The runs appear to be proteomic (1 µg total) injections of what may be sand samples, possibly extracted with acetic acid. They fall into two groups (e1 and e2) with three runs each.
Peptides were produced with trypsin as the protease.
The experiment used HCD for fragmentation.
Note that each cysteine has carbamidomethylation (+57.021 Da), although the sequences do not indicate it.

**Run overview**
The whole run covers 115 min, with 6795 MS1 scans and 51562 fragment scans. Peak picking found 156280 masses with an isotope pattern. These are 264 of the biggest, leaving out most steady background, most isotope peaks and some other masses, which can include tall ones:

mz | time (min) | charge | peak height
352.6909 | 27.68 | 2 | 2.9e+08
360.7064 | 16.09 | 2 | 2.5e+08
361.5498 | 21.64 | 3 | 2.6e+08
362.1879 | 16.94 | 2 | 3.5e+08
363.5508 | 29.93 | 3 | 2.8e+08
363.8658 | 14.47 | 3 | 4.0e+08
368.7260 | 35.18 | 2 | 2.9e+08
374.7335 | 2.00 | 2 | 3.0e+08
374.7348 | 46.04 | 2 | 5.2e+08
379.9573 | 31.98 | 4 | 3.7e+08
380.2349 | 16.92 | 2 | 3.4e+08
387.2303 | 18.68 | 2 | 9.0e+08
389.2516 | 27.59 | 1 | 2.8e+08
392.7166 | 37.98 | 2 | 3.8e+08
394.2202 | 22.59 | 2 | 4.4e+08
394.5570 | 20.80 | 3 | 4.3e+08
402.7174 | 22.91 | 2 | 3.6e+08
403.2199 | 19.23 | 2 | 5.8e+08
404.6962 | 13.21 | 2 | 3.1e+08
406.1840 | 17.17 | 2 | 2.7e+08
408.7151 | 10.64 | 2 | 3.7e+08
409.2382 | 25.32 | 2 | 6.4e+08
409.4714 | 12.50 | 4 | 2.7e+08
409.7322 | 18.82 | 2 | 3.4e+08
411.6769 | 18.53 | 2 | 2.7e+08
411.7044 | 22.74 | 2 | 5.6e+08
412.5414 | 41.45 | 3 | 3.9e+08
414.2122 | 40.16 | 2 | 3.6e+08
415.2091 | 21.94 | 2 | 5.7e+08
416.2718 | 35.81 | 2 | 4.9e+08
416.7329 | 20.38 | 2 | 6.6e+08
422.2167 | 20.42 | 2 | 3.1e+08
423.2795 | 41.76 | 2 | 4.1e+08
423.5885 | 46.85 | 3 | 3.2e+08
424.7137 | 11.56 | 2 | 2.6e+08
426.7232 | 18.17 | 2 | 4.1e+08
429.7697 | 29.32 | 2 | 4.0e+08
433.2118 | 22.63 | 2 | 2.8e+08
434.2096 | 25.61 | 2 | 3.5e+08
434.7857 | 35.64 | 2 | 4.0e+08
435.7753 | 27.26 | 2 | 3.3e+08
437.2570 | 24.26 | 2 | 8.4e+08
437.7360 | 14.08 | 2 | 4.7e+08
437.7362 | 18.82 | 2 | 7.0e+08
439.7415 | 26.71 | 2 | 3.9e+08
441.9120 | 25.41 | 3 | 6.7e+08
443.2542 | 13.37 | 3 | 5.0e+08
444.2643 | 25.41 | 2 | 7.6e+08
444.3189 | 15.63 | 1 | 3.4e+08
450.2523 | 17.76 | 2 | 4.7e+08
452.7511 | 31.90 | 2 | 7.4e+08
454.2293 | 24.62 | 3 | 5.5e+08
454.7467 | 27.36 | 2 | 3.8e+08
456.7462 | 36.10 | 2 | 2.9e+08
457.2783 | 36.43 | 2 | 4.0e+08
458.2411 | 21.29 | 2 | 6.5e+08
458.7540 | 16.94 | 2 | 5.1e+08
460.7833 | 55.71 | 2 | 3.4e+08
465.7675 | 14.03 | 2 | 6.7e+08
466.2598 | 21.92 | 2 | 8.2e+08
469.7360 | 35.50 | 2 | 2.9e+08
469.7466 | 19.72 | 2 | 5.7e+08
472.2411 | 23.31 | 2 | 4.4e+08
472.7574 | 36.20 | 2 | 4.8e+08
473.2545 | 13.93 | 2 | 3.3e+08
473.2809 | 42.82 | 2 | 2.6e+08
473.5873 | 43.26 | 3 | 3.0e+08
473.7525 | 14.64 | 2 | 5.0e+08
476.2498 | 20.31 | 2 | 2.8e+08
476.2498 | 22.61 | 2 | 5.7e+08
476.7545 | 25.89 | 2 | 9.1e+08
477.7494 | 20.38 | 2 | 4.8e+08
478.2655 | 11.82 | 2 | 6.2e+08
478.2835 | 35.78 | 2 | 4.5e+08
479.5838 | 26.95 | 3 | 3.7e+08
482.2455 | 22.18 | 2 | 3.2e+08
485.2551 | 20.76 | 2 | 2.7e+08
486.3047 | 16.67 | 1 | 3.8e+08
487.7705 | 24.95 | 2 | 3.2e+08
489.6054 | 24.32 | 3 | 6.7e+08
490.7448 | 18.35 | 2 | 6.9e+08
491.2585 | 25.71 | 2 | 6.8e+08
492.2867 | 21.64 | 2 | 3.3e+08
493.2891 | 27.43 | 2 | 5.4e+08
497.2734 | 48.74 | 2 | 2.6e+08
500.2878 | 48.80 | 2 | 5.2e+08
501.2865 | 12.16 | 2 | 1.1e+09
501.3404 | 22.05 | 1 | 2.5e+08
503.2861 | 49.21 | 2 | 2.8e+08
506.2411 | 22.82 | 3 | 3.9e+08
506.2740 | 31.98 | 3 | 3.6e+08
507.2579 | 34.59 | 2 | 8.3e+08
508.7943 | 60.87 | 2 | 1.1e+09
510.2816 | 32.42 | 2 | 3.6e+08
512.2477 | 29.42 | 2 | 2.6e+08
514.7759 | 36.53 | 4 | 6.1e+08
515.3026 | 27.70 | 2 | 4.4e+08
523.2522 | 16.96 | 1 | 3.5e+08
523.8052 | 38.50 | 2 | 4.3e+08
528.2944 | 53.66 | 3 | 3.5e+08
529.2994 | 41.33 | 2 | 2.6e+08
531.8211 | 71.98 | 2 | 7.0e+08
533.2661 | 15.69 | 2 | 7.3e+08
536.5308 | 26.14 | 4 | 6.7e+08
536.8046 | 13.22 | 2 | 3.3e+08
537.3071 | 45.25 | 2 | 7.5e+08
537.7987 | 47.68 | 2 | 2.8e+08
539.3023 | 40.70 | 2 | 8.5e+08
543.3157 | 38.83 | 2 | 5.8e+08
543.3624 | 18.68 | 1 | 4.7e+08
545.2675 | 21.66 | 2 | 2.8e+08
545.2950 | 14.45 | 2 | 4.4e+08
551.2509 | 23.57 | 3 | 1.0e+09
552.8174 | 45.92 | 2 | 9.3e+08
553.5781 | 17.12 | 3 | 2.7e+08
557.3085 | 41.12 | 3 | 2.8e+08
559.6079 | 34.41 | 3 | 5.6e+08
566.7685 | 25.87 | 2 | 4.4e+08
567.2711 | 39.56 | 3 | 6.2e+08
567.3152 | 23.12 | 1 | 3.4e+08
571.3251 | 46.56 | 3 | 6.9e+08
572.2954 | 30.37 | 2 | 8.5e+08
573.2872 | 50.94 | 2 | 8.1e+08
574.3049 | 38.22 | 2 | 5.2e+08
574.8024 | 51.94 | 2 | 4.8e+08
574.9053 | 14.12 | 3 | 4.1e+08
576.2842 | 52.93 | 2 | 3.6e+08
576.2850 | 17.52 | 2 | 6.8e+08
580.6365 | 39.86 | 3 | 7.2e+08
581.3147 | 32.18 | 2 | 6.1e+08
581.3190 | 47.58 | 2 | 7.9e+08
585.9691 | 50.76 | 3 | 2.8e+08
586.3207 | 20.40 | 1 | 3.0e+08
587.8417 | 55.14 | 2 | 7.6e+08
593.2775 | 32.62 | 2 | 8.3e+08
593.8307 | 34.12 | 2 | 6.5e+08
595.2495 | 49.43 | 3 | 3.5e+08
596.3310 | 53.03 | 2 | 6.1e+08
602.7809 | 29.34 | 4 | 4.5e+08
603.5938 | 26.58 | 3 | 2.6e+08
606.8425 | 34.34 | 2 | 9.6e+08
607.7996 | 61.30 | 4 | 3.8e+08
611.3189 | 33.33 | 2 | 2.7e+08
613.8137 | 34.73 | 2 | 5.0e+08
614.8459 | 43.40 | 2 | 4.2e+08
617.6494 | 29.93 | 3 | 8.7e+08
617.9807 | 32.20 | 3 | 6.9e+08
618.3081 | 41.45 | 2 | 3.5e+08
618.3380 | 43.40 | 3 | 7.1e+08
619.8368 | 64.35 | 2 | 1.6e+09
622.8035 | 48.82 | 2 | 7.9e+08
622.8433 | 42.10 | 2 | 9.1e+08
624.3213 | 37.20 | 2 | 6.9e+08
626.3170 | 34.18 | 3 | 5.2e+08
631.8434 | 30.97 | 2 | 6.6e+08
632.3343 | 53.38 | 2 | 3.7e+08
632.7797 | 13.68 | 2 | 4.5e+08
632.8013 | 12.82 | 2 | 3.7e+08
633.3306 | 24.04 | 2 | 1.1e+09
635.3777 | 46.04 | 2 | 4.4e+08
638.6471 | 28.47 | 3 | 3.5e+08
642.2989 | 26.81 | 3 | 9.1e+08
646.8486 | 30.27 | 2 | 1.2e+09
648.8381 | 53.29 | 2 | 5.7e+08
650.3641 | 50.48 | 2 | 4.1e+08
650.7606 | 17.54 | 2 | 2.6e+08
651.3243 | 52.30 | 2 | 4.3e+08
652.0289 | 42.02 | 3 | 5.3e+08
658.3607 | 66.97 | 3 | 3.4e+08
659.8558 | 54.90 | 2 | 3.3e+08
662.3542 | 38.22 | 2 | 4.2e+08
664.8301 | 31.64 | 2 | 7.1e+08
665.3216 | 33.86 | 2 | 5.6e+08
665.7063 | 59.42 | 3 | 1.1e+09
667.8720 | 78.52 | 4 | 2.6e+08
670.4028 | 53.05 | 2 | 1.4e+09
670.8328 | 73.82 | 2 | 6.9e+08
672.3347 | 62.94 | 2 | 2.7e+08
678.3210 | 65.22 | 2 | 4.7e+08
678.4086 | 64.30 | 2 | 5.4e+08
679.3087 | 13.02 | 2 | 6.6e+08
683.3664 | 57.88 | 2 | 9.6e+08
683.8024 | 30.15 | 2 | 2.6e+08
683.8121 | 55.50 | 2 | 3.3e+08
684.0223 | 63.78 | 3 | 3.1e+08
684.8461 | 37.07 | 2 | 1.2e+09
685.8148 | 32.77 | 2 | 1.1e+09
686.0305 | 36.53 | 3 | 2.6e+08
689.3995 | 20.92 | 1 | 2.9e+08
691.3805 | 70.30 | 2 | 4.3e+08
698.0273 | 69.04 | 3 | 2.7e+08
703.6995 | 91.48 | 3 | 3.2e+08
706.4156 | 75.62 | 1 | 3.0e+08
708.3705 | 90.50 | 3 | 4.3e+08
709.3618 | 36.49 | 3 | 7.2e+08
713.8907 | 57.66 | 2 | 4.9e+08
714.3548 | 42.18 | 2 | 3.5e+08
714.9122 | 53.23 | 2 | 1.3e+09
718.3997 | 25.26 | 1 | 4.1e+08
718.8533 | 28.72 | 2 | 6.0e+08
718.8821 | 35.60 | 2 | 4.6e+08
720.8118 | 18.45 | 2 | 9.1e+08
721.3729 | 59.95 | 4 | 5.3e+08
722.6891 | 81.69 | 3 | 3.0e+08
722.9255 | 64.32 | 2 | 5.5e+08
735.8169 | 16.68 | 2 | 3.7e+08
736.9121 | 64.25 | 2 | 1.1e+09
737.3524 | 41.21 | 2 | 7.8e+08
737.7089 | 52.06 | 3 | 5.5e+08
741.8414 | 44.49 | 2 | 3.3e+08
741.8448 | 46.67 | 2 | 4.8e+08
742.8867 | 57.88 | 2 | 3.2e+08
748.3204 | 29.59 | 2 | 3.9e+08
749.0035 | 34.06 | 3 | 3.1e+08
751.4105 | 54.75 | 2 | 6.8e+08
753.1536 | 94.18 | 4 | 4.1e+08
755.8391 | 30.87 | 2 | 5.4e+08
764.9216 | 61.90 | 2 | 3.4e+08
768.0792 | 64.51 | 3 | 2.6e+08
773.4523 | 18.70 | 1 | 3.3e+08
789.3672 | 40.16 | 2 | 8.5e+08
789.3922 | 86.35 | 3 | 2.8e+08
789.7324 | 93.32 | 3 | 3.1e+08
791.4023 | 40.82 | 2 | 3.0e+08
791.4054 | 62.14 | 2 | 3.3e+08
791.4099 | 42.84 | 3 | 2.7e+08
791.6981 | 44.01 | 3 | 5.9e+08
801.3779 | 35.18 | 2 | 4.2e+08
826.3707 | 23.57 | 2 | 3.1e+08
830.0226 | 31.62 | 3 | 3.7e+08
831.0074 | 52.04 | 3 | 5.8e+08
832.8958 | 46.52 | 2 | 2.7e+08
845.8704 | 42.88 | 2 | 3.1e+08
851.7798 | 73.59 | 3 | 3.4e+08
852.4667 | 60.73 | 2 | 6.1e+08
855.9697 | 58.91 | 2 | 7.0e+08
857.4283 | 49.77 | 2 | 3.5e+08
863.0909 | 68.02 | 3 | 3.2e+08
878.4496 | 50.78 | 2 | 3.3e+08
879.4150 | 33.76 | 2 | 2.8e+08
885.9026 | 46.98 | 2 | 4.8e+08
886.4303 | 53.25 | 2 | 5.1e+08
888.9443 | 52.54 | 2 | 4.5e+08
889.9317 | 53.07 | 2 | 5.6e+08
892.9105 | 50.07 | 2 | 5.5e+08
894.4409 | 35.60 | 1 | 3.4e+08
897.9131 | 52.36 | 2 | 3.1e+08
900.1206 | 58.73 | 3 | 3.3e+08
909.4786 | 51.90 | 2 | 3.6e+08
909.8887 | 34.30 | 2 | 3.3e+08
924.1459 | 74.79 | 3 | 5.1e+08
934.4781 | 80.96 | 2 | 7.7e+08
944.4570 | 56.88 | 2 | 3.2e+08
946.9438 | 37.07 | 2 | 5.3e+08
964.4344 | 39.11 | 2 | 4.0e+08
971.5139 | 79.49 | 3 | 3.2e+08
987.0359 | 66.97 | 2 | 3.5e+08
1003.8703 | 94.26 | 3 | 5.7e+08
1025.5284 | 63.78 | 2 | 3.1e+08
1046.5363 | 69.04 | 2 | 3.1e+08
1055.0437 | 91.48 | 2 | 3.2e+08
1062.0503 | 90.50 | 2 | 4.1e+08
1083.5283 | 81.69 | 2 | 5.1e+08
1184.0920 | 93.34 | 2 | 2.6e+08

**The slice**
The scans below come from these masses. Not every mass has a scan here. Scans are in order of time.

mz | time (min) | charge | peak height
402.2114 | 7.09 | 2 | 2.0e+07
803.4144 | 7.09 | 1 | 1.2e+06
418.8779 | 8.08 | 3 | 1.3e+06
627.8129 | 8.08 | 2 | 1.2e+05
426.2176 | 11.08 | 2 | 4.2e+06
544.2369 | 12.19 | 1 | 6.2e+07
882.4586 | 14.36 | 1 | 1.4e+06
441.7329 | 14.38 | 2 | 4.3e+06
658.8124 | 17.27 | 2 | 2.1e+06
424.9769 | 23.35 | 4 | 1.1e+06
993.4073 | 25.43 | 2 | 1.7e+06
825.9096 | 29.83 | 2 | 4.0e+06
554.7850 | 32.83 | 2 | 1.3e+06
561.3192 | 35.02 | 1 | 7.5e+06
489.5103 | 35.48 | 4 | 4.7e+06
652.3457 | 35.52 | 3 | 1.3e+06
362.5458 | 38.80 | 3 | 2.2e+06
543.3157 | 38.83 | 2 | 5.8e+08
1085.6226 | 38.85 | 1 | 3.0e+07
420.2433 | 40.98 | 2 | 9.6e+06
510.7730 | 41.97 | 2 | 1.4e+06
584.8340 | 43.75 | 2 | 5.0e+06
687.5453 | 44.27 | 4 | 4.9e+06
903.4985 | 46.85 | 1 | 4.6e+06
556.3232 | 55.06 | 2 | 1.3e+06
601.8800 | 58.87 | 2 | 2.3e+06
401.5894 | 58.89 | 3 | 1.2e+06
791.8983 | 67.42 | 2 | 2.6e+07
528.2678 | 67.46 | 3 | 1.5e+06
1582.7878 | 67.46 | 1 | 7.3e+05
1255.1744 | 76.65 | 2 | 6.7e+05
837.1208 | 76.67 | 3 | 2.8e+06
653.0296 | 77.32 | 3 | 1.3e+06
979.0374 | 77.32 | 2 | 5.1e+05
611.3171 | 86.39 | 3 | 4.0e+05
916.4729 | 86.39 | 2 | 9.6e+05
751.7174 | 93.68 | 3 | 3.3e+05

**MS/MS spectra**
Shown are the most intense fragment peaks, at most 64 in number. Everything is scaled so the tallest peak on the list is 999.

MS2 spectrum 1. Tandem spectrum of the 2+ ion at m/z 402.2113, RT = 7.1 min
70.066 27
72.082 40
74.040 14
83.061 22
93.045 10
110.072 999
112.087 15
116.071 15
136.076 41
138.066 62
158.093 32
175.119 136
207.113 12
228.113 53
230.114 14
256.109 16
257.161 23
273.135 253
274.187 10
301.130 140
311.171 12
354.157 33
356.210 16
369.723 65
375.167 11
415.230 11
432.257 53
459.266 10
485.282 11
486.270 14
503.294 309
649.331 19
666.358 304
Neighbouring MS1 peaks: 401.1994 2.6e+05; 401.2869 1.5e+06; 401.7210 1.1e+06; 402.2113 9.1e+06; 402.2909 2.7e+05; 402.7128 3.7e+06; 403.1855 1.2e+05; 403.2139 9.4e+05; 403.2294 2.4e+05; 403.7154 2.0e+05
Candidates:
* HYAGTVR - secure, 99%
Matched peaks:
175.119,y1
274.187,y2
432.257,y4
503.294,y5
666.358,y6
301.130,b2
158.093,y1-17
257.161,y2-17
415.230,y4-17
485.282,y5-18
486.270,y5-17
649.331,y6-17
354.157,b3-18
273.135,a2
230.114,int. AGT
72.082,imm V
110.072,imm H
112.087,imm R-17
136.076,imm Y

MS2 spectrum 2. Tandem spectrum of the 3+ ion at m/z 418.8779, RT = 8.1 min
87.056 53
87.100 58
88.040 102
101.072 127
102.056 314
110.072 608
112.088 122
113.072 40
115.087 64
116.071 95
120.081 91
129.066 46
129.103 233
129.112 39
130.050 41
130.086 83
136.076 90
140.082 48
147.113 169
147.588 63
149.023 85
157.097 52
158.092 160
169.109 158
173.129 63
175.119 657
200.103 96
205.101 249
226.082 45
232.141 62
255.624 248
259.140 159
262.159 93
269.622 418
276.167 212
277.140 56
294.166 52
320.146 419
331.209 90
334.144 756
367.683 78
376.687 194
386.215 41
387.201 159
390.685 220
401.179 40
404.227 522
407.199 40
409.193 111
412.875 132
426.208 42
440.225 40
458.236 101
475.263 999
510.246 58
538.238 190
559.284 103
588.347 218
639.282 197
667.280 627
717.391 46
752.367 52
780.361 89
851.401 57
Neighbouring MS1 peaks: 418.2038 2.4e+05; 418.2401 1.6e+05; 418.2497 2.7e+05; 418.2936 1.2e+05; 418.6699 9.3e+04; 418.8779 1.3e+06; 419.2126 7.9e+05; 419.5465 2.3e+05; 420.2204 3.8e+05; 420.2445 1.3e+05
Candidates:
* HRDEELAQTR - secure, 99%
Matched peaks:
175.119,y1
276.167,y2
404.227,y3
475.263,y4
588.347,y5
717.391,y6
559.284,y9^2+
294.166,b2
147.588,b2^2+
409.193,b3
205.101,b3^2+
538.238,b4
269.622,b4^2+
667.280,b5
334.144,b5^2+
780.361,b6
390.685,b6^2+
851.401,b7
426.208,b7^2+
158.092,y1-17
259.140,y2-17
386.215,y3-18
387.201,y3-17
458.236,y4-17
277.140,b2-17
510.246,a4
639.282,a5
752.367,a6
412.875,p-18^3+
200.103,int. AQ
401.179,int. RDE
88.040,imm D
101.072,imm Q
102.056,imm E
110.072,imm H
112.088,imm R-17

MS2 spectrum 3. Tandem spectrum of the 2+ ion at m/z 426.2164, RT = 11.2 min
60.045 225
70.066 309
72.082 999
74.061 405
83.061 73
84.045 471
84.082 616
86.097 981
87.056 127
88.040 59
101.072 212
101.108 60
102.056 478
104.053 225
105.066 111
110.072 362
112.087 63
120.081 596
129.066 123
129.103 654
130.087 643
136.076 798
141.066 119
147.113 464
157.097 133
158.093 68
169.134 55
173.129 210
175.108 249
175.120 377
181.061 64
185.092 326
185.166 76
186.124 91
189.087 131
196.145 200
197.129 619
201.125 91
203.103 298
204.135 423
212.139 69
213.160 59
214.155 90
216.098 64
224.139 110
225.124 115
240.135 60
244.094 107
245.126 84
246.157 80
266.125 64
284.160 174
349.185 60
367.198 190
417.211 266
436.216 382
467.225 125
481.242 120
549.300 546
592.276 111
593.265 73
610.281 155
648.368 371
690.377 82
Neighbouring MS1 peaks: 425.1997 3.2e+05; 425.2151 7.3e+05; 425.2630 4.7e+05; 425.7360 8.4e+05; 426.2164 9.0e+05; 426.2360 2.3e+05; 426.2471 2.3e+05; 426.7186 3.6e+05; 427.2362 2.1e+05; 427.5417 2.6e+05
Candidates:
* QLENYGK - probable, 90%
* QIENYGK - outside chance, 5%
These differ only by I and L, which have the same mass.
Matched peaks (best match):
147.113,y1
204.135,y2
367.198,y3
481.242,y4
610.281,y5
129.103,y1-18
130.087,y1-17
186.124,y2-18
592.276,y5-18
224.139,b2-18
225.124,b2-17
467.225,b4-18
101.072,a1
214.155,a2
417.211,p-18^2+
84.045,imm E-18
84.082,imm K-17
86.097,imm L/I
87.056,imm N
101.108,imm K
102.056,imm E
136.076,imm Y
Probable second peptide in the scan: TTVLSSSR/2 at m/z 425.74, with y1 175.120, b2 203.103, y3 349.185, y4 436.216, y5 549.300, y6 648.368

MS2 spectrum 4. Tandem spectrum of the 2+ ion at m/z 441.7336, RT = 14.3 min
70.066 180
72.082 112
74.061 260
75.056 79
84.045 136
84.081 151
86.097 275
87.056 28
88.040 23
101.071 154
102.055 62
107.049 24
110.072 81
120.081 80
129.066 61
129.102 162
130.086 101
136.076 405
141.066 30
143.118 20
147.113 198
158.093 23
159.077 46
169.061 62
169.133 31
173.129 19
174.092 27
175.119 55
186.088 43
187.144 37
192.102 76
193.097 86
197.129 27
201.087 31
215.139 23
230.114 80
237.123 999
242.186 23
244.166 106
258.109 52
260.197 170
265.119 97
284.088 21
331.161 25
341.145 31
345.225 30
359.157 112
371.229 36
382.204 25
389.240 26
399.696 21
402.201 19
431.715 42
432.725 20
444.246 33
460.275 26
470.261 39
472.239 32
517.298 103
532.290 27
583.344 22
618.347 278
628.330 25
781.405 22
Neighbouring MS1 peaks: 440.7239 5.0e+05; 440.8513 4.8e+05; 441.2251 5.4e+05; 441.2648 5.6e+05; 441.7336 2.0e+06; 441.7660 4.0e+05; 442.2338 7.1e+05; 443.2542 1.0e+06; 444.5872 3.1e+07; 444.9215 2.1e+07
Candidates:
* TYTGAELK - secure, 99%
Matched peaks:
147.113,y1
260.197,y2
389.240,y3
460.275,y4
517.298,y5
618.347,y6
781.405,y7
265.119,b2
129.102,y1-18
130.086,y1-17
242.186,y2-18
371.229,y3-18
382.204,y7-18^2+
74.061,a1
237.123,a2
432.725,p-18^2+
101.071,int. GA-28
129.066,int. GA
141.066,int. TG-18
159.077,int. TG
201.087,int. AE
230.114,int. TGA
258.109,int. GAE
359.157,int. TGAE
84.045,imm E-18
84.081,imm K-17
86.097,imm L/I
102.055,imm E
136.076,imm Y

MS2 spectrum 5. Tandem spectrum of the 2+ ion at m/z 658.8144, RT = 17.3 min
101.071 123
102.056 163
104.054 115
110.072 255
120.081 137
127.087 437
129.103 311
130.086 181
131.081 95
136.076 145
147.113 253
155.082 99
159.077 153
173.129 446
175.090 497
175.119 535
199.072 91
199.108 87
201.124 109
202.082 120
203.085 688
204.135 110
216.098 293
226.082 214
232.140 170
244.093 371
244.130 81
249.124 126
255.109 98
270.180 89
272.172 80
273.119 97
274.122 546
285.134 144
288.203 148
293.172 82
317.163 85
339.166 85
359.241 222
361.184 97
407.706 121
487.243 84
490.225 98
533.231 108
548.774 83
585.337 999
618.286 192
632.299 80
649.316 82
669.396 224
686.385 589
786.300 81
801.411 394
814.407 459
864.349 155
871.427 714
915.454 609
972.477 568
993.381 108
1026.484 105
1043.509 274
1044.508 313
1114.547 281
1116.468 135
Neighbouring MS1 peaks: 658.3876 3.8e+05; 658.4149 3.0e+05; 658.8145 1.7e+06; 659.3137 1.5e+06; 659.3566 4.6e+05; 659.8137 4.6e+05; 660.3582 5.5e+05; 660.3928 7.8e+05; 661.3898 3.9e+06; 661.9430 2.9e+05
Candidates:
* AMAATGPVQEEGR - probable, 90%
Matched peaks:
175.119,y1
232.140,y2
361.184,y3
490.225,y4
618.286,y5
814.407,y7
407.706,y7^2+
871.427,y8
972.477,y9
1043.509,y10
1114.547,y11
203.085,b2
274.122,b3
1026.484,y10-17
548.774,y11-18^2+
175.090,a2
244.130,int. AAT
101.071,imm Q
102.056,imm E
104.054,imm M
1044.508,y10 iso1

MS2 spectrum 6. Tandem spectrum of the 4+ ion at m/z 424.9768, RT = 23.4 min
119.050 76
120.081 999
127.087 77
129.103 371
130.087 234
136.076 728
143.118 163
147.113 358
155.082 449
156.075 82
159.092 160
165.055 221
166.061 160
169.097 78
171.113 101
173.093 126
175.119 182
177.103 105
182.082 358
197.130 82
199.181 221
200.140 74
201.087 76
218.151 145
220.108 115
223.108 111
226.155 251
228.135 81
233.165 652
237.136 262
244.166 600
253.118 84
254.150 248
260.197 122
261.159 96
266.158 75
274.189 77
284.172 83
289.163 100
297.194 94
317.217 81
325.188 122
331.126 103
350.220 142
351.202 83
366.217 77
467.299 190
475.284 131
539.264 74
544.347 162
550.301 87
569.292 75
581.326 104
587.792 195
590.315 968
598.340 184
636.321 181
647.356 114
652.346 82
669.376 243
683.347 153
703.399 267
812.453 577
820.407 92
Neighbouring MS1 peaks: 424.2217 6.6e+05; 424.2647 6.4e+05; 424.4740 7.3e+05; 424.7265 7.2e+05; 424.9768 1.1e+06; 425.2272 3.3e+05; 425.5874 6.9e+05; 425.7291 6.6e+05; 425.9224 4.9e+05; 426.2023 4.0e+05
Candidates:
* VAPGVPPAWHAEAQHK with an M+2 precursor - probable, 90%
Matched peaks:
147.113,y1
284.172,y2
683.347,y6
820.407,y7
539.264,y9^2+
587.792,y10^2+
636.321,y11^2+
171.113,b2
325.188,b4
129.103,y1-18
130.087,y1-17
143.118,a2
297.194,a4
159.092,imm W

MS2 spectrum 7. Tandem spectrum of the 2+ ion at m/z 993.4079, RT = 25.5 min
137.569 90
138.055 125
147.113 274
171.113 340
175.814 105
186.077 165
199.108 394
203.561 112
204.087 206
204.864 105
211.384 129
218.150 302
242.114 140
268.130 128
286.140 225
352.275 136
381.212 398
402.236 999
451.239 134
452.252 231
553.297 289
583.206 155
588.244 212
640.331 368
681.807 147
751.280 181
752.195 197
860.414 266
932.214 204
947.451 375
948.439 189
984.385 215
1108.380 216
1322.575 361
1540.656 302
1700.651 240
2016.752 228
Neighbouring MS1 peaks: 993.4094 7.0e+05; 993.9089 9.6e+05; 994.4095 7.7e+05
Candidates:
* TPSCSMSCQSGYSTAYAK - secure, 99%
Matched peaks:
147.113,y1
218.150,y2
381.212,y3
452.252,y4
553.297,y5
640.331,y6
860.414,y8
947.451,y9
1322.575,y12
1540.656,y14
1700.651,y15
199.108,b2
286.140,b3
751.280,b7
268.130,b3-18
1108.380,b10-18
171.113,a2
984.385,p-18^2+

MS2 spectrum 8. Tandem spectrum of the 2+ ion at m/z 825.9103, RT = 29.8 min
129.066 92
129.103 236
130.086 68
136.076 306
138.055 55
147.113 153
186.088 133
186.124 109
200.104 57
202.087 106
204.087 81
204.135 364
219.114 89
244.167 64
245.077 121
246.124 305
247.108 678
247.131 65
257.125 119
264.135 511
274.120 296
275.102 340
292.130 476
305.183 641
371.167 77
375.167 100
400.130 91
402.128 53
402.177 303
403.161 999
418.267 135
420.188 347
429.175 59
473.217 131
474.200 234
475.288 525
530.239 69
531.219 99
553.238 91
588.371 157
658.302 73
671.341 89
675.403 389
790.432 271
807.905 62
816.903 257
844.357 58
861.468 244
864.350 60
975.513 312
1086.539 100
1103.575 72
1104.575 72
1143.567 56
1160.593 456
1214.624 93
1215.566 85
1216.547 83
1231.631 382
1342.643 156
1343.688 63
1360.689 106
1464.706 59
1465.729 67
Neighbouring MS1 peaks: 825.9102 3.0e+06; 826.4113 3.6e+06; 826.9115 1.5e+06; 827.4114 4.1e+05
Candidates:
* QYQAGQNADSLGLTGK - secure, 99%
Matched peaks:
147.113,y1
204.135,y2
305.183,y3
418.267,y4
475.288,y5
588.371,y6
675.403,y7
790.432,y8
861.468,y9
975.513,y10
1103.575,y11
1160.593,y12
1231.631,y13
292.130,b2
420.188,b3
129.103,y1-18
130.086,y1-17
186.124,y2-18
1086.539,y11-17
1143.567,y12-17
671.341,y14-18^2+
274.120,b2-18
275.102,b2-17
402.177,b3-18
403.161,b3-17
473.217,b4-18
474.200,b4-17
530.239,b5-18
531.219,b5-17
658.302,b6-18
844.357,b8-17
264.135,a2
816.903,p-18^2+
129.066,int. AG
186.088,int. GQ
200.104,int. QA
257.125,int. QAG
371.167,int. AGQN
429.175,int. QNAD
136.076,imm Y
1104.575,y11 iso1

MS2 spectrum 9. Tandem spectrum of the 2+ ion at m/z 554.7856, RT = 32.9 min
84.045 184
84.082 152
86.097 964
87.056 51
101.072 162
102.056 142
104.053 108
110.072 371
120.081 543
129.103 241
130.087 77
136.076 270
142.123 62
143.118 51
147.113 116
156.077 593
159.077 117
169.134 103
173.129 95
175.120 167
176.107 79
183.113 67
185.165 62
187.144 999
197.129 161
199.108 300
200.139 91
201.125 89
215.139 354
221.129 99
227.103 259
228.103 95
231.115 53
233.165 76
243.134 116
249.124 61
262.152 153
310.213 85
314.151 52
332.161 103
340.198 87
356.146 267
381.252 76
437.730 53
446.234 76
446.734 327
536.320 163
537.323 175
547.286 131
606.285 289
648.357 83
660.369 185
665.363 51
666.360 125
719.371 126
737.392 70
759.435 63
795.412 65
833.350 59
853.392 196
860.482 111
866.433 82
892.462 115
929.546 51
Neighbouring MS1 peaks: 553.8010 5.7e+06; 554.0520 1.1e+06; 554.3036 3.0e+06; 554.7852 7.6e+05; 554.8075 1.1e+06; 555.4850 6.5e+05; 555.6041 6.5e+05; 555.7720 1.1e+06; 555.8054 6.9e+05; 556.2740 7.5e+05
Candidates:
* EIFIGATDSR - probable, 95%
Matched peaks:
175.120,y1
262.152,y2
606.285,y6
719.371,y7
866.433,y8
243.134,b2
102.056,a1
215.139,a2
84.045,imm E-18
86.097,imm L/I
120.081,imm F

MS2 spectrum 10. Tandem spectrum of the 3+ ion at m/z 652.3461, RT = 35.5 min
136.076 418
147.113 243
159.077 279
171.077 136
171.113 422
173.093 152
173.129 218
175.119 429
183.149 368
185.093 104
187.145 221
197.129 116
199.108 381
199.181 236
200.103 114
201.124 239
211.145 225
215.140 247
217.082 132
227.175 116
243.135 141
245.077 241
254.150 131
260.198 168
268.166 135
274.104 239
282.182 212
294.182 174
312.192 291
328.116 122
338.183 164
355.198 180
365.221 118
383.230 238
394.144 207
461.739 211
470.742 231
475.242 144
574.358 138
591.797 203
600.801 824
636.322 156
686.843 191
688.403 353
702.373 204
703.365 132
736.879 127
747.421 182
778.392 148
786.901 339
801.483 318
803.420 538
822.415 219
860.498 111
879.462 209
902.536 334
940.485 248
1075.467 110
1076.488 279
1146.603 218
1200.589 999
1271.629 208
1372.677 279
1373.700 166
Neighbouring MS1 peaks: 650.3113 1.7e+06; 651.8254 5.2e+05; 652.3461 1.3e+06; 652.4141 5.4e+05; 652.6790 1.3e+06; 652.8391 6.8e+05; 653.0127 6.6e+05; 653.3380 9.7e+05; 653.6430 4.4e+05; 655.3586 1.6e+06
Candidates:
* TPLATVTAPYHTNIHYR - secure, 99%
Matched peaks:
175.119,y1
338.183,y2
475.242,y3
702.373,y5
803.420,y6
940.485,y7
470.742,y7^2+
1200.589,y9
600.801,y9^2+
1271.629,y10
636.322,y10^2+
1372.677,y11
686.843,y11^2+
786.901,y13^2+
822.415,y14^2+
199.108,b2
312.192,b3
383.230,b4
461.739,y7-18^2+
591.797,y9-18^2+
778.392,y13-17^2+
294.182,b3-18
365.221,b4-18
171.113,a2
173.093,int. AT
173.129,int. TV-28
183.149,int. PL-28
201.124,int. TV
211.145,int. PL
282.182,int. PLA
136.076,imm Y
Probable second peptide in the scan: SADETLNSNLLK/2 at m/z 652.84, with y1 147.113, b2 159.077, y2 260.198, b3 274.104, y5 574.358, y6 688.403, y7 801.483, y8 902.536, y10 1146.603

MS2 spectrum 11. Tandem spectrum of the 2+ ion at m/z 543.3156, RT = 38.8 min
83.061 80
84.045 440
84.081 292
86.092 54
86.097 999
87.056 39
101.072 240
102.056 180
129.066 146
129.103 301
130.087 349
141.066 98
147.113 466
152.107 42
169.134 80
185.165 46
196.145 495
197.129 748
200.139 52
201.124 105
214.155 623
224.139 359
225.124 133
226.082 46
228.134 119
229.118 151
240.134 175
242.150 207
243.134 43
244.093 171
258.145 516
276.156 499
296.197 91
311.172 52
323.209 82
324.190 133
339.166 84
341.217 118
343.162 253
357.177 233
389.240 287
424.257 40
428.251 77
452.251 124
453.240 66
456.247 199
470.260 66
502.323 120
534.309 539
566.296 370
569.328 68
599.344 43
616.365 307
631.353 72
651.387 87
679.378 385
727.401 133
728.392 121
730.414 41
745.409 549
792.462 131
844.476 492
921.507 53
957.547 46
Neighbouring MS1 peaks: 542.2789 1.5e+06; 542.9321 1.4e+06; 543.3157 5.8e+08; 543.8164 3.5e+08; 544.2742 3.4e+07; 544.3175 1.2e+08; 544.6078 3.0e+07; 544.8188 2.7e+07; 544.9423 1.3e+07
Candidates:
* QLVENLIEK - secure, 99%
Matched peaks:
147.113,y1
276.156,y2
389.240,y3
502.323,y4
616.365,y5
745.409,y6
844.476,y7
957.547,y8
242.150,b2
341.217,b3
470.260,b4
129.103,y1-18
130.087,y1-17
258.145,y2-18
599.344,y5-17
727.401,y6-18
728.392,y6-17
224.139,b2-18
225.124,b2-17
323.209,b3-18
324.190,b3-17
452.251,b4-18
453.240,b4-17
566.296,b5-18
679.378,b6-18
792.462,b7-18
921.507,b8-18
101.072,a1
214.155,a2
534.309,p-18^2+
200.139,int. NL-28
201.124,int. VE-28
226.082,int. EN-18
228.134,int. NL
229.118,int. VE
243.134,int. IE
244.093,int. EN
339.166,int. ENL-18
343.162,int. VEN
357.177,int. ENL
456.247,int. LVEN
84.045,imm E-18
84.081,imm K-17
86.097,imm L/I
87.056,imm N
102.056,imm E

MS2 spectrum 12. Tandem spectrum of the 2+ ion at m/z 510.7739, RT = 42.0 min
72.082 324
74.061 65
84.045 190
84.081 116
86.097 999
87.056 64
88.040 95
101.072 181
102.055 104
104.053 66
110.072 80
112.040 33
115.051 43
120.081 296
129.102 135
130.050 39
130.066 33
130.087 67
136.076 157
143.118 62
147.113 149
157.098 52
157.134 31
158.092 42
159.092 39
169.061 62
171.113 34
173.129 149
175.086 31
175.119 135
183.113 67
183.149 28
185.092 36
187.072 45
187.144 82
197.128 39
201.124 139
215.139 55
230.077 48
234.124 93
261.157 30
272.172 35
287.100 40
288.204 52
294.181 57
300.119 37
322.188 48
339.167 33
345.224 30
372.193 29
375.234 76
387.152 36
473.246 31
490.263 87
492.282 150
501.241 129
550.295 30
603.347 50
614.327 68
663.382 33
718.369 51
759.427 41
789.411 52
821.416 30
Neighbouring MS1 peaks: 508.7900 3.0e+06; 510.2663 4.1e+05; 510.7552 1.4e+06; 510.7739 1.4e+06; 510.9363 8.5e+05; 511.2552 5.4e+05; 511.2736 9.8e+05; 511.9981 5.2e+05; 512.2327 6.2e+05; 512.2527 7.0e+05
Candidates:
* NFDEAALLK - outside chance, 30%
Matched peaks:
147.113,y1
759.427,y7
129.102,y1-18
130.087,y1-17
87.056,a1
234.124,a2
387.152,int. DEAA
84.045,imm E-18
84.081,imm K-17
86.097,imm L/I
88.040,imm D
102.055,imm E
120.081,imm F
Probable second peptide in the scan: TRNELQADIDSLR/3 at m/z 510.94, with y1 175.119, y2 288.204, y3 375.234, y4 490.263, b4 501.241, y5 603.347, b5 614.327, y6 718.369, y7 789.411

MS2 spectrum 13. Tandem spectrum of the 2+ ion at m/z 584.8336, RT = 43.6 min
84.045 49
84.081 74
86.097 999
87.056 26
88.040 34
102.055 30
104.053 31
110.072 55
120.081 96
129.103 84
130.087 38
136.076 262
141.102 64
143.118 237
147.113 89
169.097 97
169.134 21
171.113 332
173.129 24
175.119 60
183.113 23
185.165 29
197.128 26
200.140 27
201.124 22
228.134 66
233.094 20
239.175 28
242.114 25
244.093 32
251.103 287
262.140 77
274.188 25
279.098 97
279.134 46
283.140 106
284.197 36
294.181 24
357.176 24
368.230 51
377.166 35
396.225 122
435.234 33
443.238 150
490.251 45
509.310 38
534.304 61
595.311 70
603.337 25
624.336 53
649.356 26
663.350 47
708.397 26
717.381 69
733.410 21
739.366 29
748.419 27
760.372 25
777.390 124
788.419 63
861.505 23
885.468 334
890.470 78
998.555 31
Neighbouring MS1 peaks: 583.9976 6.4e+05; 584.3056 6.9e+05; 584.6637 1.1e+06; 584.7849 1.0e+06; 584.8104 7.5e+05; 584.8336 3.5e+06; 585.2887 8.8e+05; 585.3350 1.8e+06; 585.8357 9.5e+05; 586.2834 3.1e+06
Candidates:
* AVIPANLIDDK - secure, 99%
Matched peaks:
147.113,y1
262.140,y2
377.166,y3
490.251,y4
603.337,y5
717.381,y6
788.419,y7
885.468,y8
443.238,y8^2+
998.555,y9
171.113,b2
284.197,b3
129.103,y1-18
130.087,y1-17
143.118,a2
141.102,int. PA-28
169.097,int. PA
200.140,int. NL-28
228.134,int. NL
283.140,int. PAN
396.225,int. IPAN
509.310,int. PANLI
624.336,int. PANLID
84.081,imm K-17
86.097,imm L/I
87.056,imm N
88.040,imm D

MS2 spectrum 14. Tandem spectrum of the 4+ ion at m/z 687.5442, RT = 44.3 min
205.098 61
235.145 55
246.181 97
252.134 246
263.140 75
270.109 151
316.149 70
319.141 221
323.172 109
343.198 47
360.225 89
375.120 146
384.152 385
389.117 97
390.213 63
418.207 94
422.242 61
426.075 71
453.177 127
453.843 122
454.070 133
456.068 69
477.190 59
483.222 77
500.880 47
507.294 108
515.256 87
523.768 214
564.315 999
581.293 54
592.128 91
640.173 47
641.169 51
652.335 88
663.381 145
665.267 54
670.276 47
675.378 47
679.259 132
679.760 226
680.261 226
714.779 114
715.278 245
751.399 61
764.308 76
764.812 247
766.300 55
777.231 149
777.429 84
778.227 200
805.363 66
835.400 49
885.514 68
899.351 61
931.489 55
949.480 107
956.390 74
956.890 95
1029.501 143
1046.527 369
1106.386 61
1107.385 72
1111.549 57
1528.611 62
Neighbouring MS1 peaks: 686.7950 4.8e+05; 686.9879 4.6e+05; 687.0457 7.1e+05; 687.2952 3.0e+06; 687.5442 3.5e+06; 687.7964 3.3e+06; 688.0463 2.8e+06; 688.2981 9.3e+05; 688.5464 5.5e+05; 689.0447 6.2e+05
Candidates: unknown

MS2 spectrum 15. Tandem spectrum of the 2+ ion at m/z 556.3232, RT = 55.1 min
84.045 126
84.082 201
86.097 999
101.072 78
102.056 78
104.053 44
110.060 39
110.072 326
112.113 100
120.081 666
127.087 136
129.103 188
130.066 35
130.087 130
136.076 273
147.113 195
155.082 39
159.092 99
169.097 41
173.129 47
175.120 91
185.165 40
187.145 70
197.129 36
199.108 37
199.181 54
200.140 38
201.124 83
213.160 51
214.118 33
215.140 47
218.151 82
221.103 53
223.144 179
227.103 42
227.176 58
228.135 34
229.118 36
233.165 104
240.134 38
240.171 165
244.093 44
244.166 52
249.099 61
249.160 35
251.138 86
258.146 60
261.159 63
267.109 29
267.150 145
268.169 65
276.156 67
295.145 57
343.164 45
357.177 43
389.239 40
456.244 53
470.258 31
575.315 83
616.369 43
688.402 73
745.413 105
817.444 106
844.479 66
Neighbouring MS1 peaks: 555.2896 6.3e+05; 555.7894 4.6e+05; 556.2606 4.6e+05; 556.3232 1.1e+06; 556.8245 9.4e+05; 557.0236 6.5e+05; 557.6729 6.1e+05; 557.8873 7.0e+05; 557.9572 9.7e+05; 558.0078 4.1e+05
Relative to scan 11, this peptide measures about 26.02 Da heavier. The peaks in common include that scan's y1, y2, y3, y5, y6 and y7. Shifted by that mass: that scan's b2 to 268.169.
Candidates:
* (+26.02)-QLVENLIEK - probable, 85%
Matched peaks:
147.113,y1
276.156,y2
389.239,y3
616.369,y5
745.413,y6
844.479,y7
155.082,b1
268.169,b2
129.103,y1-18
130.087,y1-17
258.146,y2-18
251.138,b2-17
127.087,a1
240.171,a2
343.164,int. VEN
357.177,int. ENL
456.244,int. LVEN
84.045,imm E-18
84.082,imm K-17
86.097,imm L/I
101.072,imm Q
102.056,imm E

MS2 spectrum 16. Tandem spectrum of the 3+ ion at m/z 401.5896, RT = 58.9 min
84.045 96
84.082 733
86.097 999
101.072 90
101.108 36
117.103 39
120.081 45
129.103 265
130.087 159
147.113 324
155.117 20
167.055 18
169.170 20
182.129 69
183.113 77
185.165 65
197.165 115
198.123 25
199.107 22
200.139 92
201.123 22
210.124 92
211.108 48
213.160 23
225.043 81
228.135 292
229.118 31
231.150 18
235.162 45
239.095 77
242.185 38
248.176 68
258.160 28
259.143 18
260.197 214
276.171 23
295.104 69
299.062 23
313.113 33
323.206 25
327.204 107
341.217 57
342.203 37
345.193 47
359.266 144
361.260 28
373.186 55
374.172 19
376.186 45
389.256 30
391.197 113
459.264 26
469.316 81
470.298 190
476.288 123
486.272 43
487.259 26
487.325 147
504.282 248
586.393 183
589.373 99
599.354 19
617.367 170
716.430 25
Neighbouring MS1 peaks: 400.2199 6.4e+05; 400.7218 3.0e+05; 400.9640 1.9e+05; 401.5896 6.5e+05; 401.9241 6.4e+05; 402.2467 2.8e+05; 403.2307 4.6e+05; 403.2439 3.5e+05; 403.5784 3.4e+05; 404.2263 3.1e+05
Candidates:
* KFDLLVQVLK - secure, 99%
Matched peaks:
147.113,y1
260.197,y2
359.266,y3
487.325,y4
586.393,y5
276.171,b2
391.197,b3
504.282,b4
617.367,b5
716.430,b6
129.103,y1-18
130.087,y1-17
242.185,y2-18
469.316,y4-18
470.298,y4-17
258.160,b2-18
259.143,b2-17
373.186,b3-18
374.172,b3-17
486.272,b4-18
487.259,b4-17
599.354,b5-18
101.108,a1
248.176,a2
476.288,a4
589.373,a5
185.165,int. LV-28
200.139,int. VQ-28
201.123,int. DL-28
213.160,int. LV
228.135,int. VQ
229.118,int. DL
327.204,int. VQV
341.217,int. LVQ
342.203,int. DLL
376.186,int. FDL
84.045,imm Q-17
84.082,imm K-17
86.097,imm L/I
101.072,imm Q
120.081,imm F

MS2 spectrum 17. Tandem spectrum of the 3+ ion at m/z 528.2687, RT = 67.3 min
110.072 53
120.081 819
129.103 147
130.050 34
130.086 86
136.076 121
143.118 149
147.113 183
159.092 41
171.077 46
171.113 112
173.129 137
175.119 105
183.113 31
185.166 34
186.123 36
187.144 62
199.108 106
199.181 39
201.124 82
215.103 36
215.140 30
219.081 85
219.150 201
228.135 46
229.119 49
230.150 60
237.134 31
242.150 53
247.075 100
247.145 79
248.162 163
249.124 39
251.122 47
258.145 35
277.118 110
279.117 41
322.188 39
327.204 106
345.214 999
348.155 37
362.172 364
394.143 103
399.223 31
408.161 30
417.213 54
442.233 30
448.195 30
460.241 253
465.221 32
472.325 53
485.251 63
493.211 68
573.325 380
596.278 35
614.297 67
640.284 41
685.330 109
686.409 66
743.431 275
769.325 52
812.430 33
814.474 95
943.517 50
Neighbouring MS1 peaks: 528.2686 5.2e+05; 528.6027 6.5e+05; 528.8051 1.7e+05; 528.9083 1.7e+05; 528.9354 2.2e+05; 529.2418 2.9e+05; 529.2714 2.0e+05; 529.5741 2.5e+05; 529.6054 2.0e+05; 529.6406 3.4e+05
Candidates:
* FVDMFEAGIIDPTK - secure, 99%
Matched peaks:
147.113,y1
248.162,y2
345.214,y3
460.241,y4
573.325,y5
686.409,y6
743.431,y7
814.474,y8
943.517,y9
247.145,b2
362.172,b3
493.211,b4
640.284,b5
769.325,b6
129.103,y1-18
130.086,y1-17
230.150,y2-18
327.204,y3-18
442.233,y4-18
399.223,y8-17^2+
219.150,a2
143.118,int. GI-28
171.113,int. GI
199.108,int. PT
201.124,int. ID-28
215.103,int. VD
219.081,int. DM-28
229.119,int. ID
242.150,int. AGI
247.075,int. DM
249.124,int. FE-28
251.122,int. MF-28
277.118,int. FE
279.117,int. MF
348.155,int. FEA
394.143,int. DMF
408.161,int. MFE
120.081,imm F

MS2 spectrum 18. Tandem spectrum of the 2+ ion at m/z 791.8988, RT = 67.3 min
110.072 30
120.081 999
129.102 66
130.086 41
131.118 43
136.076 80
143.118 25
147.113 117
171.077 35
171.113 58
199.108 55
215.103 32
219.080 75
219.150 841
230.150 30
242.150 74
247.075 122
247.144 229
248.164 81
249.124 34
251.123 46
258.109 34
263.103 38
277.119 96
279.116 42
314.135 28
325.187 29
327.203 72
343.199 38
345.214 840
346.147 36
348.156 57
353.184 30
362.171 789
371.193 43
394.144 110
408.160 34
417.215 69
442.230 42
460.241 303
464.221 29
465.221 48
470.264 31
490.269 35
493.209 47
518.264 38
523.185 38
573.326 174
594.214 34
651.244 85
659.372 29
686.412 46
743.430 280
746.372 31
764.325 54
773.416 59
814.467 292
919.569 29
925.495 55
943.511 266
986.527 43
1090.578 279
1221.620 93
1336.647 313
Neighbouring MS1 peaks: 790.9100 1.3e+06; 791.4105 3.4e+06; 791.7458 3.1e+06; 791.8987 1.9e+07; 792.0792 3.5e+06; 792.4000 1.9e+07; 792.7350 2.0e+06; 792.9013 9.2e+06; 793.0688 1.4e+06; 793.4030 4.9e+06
Same neutral mass as scan 17, in a different charge state and at about the same time. The peaks in common include that scan's y2, y3, y4, y5, y6, y7, y8 and y9.
Candidates:
* FVDMFEAGIIDPTK - secure, 99%
Matched peaks:
147.113,y1
248.164,y2
345.214,y3
460.241,y4
573.326,y5
686.412,y6
743.430,y7
814.467,y8
943.511,y9
1090.578,y10
1221.620,y11
1336.647,y12
247.144,b2
362.171,b3
493.209,b4
129.102,y1-18
130.086,y1-17
230.150,y2-18
327.203,y3-18
442.230,y4-18
925.495,y9-18
219.150,a2
143.118,int. GI-28
171.113,int. GI
199.108,int. PT
215.103,int. VD
219.080,int. DM-28
247.075,int. DM
249.124,int. FE-28
251.123,int. MF-28
258.109,int. EAG
277.119,int. FE
279.116,int. MF
314.135,int. DPT
348.156,int. FEA
394.144,int. DMF
408.160,int. MFE
523.185,int. DMFE
120.081,imm F
Probable second peptide in the scan: LQESEVHSVYTLNVNGQEVVK/3 at m/z 791.41, with b2 242.150, b3 371.193, y6 659.372, y7 773.416, y9 986.527

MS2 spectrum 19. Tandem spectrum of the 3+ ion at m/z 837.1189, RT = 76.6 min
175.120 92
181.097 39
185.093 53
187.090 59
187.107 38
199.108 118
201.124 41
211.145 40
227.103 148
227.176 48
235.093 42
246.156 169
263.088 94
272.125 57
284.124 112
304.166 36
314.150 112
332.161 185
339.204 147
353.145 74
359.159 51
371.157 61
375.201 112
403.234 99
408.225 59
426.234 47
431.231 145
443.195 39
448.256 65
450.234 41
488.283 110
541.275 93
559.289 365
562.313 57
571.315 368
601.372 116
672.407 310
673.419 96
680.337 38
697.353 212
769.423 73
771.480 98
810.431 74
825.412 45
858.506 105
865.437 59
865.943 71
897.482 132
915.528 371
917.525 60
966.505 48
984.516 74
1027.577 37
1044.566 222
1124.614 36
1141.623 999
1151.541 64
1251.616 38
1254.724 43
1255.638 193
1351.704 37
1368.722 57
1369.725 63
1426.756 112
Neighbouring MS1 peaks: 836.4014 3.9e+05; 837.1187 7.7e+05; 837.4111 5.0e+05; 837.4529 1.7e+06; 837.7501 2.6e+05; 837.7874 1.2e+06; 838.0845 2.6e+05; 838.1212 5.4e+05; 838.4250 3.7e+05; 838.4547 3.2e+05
Candidates:
* PSFVQPLQSVGDLPEGSVALLEAR - secure, 99%
Matched peaks:
175.120,y1
246.156,y2
375.201,y3
488.283,y4
601.372,y5
672.407,y6
771.480,y7
858.506,y8
915.528,y9
1044.566,y10
1141.623,y11
571.315,y11^2+
1369.725,y13
1426.756,y14
185.093,b2
332.161,b3
431.231,b4
559.289,b5
769.423,b7
897.482,b8
984.516,b9
1255.638,b12
1368.722,b13
562.313,y11-18^2+
314.150,b3-18
541.275,b5-18
966.505,b9-18
1351.704,b13-17
304.166,a3
403.234,a4
187.107,int. SV
199.108,int. PE-28
211.145,int. PL
227.103,int. PE
227.176,int. LL
272.125,int. VGD
284.124,int. PEG
339.204,int. QPL
359.159,int. SVGD
371.157,int. PEGS
426.234,int. PLQS

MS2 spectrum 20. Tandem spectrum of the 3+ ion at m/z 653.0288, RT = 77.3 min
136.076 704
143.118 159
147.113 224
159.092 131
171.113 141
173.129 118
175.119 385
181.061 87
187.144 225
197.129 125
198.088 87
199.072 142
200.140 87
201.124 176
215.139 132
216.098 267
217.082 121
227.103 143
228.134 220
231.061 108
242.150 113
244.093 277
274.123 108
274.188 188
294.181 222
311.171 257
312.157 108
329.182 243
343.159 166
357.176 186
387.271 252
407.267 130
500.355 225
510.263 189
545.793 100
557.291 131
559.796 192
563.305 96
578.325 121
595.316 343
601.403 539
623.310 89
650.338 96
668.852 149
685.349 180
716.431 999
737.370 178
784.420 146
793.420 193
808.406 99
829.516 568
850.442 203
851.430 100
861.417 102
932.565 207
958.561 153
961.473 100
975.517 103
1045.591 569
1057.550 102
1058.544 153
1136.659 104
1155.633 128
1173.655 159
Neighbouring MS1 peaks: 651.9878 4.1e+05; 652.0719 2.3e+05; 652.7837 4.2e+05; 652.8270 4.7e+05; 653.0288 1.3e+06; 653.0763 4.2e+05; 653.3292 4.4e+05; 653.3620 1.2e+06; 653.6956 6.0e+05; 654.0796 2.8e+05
Candidates:
* ISQIDQVQSEIDTLIVR - secure, 99%
Matched peaks:
175.119,y1
274.188,y2
387.271,y3
500.355,y4
601.403,y5
716.431,y6
829.516,y7
958.561,y8
1045.591,y9
1173.655,y10
201.124,b2
329.182,b3
557.291,b5
685.349,b6
784.420,b7
1155.633,y10-18
578.325,y10-18^2+
311.171,b3-18
312.157,b3-17
173.129,a2
187.144,int. TL-28
197.129,int. TL-18
198.088,int. SQ-18
199.072,int. SE-18
200.140,int. QV-28
215.139,int. TL
216.098,int. SQ
217.082,int. SE
228.134,int. QV
242.150,int. QI
244.093,int. DQ
357.176,int. QID

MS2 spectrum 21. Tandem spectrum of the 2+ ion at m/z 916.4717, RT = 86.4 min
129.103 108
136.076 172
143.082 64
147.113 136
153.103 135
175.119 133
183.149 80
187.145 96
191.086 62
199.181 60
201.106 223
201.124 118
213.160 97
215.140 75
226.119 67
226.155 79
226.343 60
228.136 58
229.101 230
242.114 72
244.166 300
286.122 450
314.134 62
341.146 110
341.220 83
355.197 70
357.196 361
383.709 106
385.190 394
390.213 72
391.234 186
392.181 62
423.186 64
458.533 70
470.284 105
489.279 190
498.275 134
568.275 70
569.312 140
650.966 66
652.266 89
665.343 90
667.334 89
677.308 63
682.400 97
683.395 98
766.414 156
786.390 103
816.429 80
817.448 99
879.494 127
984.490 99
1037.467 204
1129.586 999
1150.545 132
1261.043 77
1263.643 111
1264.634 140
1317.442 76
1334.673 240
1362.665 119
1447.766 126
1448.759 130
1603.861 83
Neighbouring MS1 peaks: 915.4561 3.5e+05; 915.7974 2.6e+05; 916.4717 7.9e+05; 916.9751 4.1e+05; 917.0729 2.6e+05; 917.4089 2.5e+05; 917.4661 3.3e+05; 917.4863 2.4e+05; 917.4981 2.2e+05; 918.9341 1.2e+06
Candidates:
* PMGVLALLDEECLFPK - secure, 99%
Matched peaks:
147.113,y1
244.166,y2
391.234,y3
1037.467,y8
1150.545,y9
1263.643,y10
1334.673,y11
1447.766,y12
1603.861,y14
229.101,b2
286.122,b3
385.190,b4
498.275,b5
569.312,b6
682.400,b7
129.103,y1-18
226.155,y2-18
201.106,a2
357.196,a4
341.220,int. GVLA
1448.759,y12 iso1

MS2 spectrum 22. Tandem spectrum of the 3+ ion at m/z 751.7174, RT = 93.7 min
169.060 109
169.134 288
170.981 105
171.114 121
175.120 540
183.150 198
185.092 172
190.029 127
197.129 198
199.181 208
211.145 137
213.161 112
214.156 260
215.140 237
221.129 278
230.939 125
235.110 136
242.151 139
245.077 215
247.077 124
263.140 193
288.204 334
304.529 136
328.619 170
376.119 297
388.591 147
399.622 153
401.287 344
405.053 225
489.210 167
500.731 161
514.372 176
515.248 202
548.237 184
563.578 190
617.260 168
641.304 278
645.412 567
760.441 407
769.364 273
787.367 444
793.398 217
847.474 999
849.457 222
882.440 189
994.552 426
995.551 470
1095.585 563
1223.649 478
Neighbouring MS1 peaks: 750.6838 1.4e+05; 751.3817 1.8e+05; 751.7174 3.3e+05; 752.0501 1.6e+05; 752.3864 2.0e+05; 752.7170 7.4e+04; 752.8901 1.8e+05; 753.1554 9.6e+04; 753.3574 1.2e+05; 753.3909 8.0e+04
Candidates:
* QIMDELGIEGATFSDMLLLR with an M+1 precursor - secure, 99%
Matched peaks:
175.120,y1
288.204,y2
401.287,y3
514.372,y4
645.412,y5
760.441,y6
847.474,y7
994.552,y8
1095.585,y9
1223.649,y11
242.151,b2
617.260,b5
787.367,b7
769.364,b7-18
882.440,b8-18
214.156,a2
171.114,int. LG
235.110,int. FS
245.077,int. DE
247.077,int. MD
376.119,int. MDE
995.551,y8 iso1

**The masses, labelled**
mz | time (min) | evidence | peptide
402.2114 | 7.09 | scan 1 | HYAGTVR
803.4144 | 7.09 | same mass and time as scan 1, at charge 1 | HYAGTVR
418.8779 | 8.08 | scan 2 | HRDEELAQTR
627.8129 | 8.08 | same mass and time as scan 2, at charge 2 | HRDEELAQTR
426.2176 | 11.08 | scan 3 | QLENYGK
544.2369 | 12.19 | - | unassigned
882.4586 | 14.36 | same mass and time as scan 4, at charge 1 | TYTGAELK
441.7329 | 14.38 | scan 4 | TYTGAELK
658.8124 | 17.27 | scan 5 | AMAATGPVQEEGR
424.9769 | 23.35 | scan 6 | VAPGVPPAWHAEAQHK with an M+2 precursor
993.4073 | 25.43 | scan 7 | TPSCSMSCQSGYSTAYAK
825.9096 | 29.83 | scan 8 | QYQAGQNADSLGLTGK
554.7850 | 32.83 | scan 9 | EIFIGATDSR
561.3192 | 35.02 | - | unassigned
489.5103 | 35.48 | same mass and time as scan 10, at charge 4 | TPLATVTAPYHTNIHYR
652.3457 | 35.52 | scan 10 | TPLATVTAPYHTNIHYR
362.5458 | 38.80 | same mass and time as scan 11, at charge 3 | QLVENLIEK
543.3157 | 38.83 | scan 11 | QLVENLIEK
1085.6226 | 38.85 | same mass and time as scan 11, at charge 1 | QLVENLIEK
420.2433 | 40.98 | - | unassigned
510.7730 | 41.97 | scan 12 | NFDEAALLK (only a guess)
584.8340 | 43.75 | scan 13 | AVIPANLIDDK
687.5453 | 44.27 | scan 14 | unassigned
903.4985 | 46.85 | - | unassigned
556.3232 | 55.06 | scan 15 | (+26.02)-QLVENLIEK
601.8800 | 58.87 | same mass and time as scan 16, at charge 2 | KFDLLVQVLK
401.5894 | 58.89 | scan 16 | KFDLLVQVLK
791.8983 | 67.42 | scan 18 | FVDMFEAGIIDPTK
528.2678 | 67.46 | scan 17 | FVDMFEAGIIDPTK
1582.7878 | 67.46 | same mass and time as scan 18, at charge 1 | FVDMFEAGIIDPTK
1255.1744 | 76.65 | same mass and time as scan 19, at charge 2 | PSFVQPLQSVGDLPEGSVALLEAR
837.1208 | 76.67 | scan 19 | PSFVQPLQSVGDLPEGSVALLEAR
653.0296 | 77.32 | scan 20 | ISQIDQVQSEIDTLIVR
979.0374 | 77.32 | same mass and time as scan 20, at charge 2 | ISQIDQVQSEIDTLIVR
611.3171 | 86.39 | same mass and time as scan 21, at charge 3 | PMGVLALLDEECLFPK
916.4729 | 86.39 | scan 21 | PMGVLALLDEECLFPK
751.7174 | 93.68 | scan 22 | QIMDELGIEGATFSDMLLLR with an M+1 precursor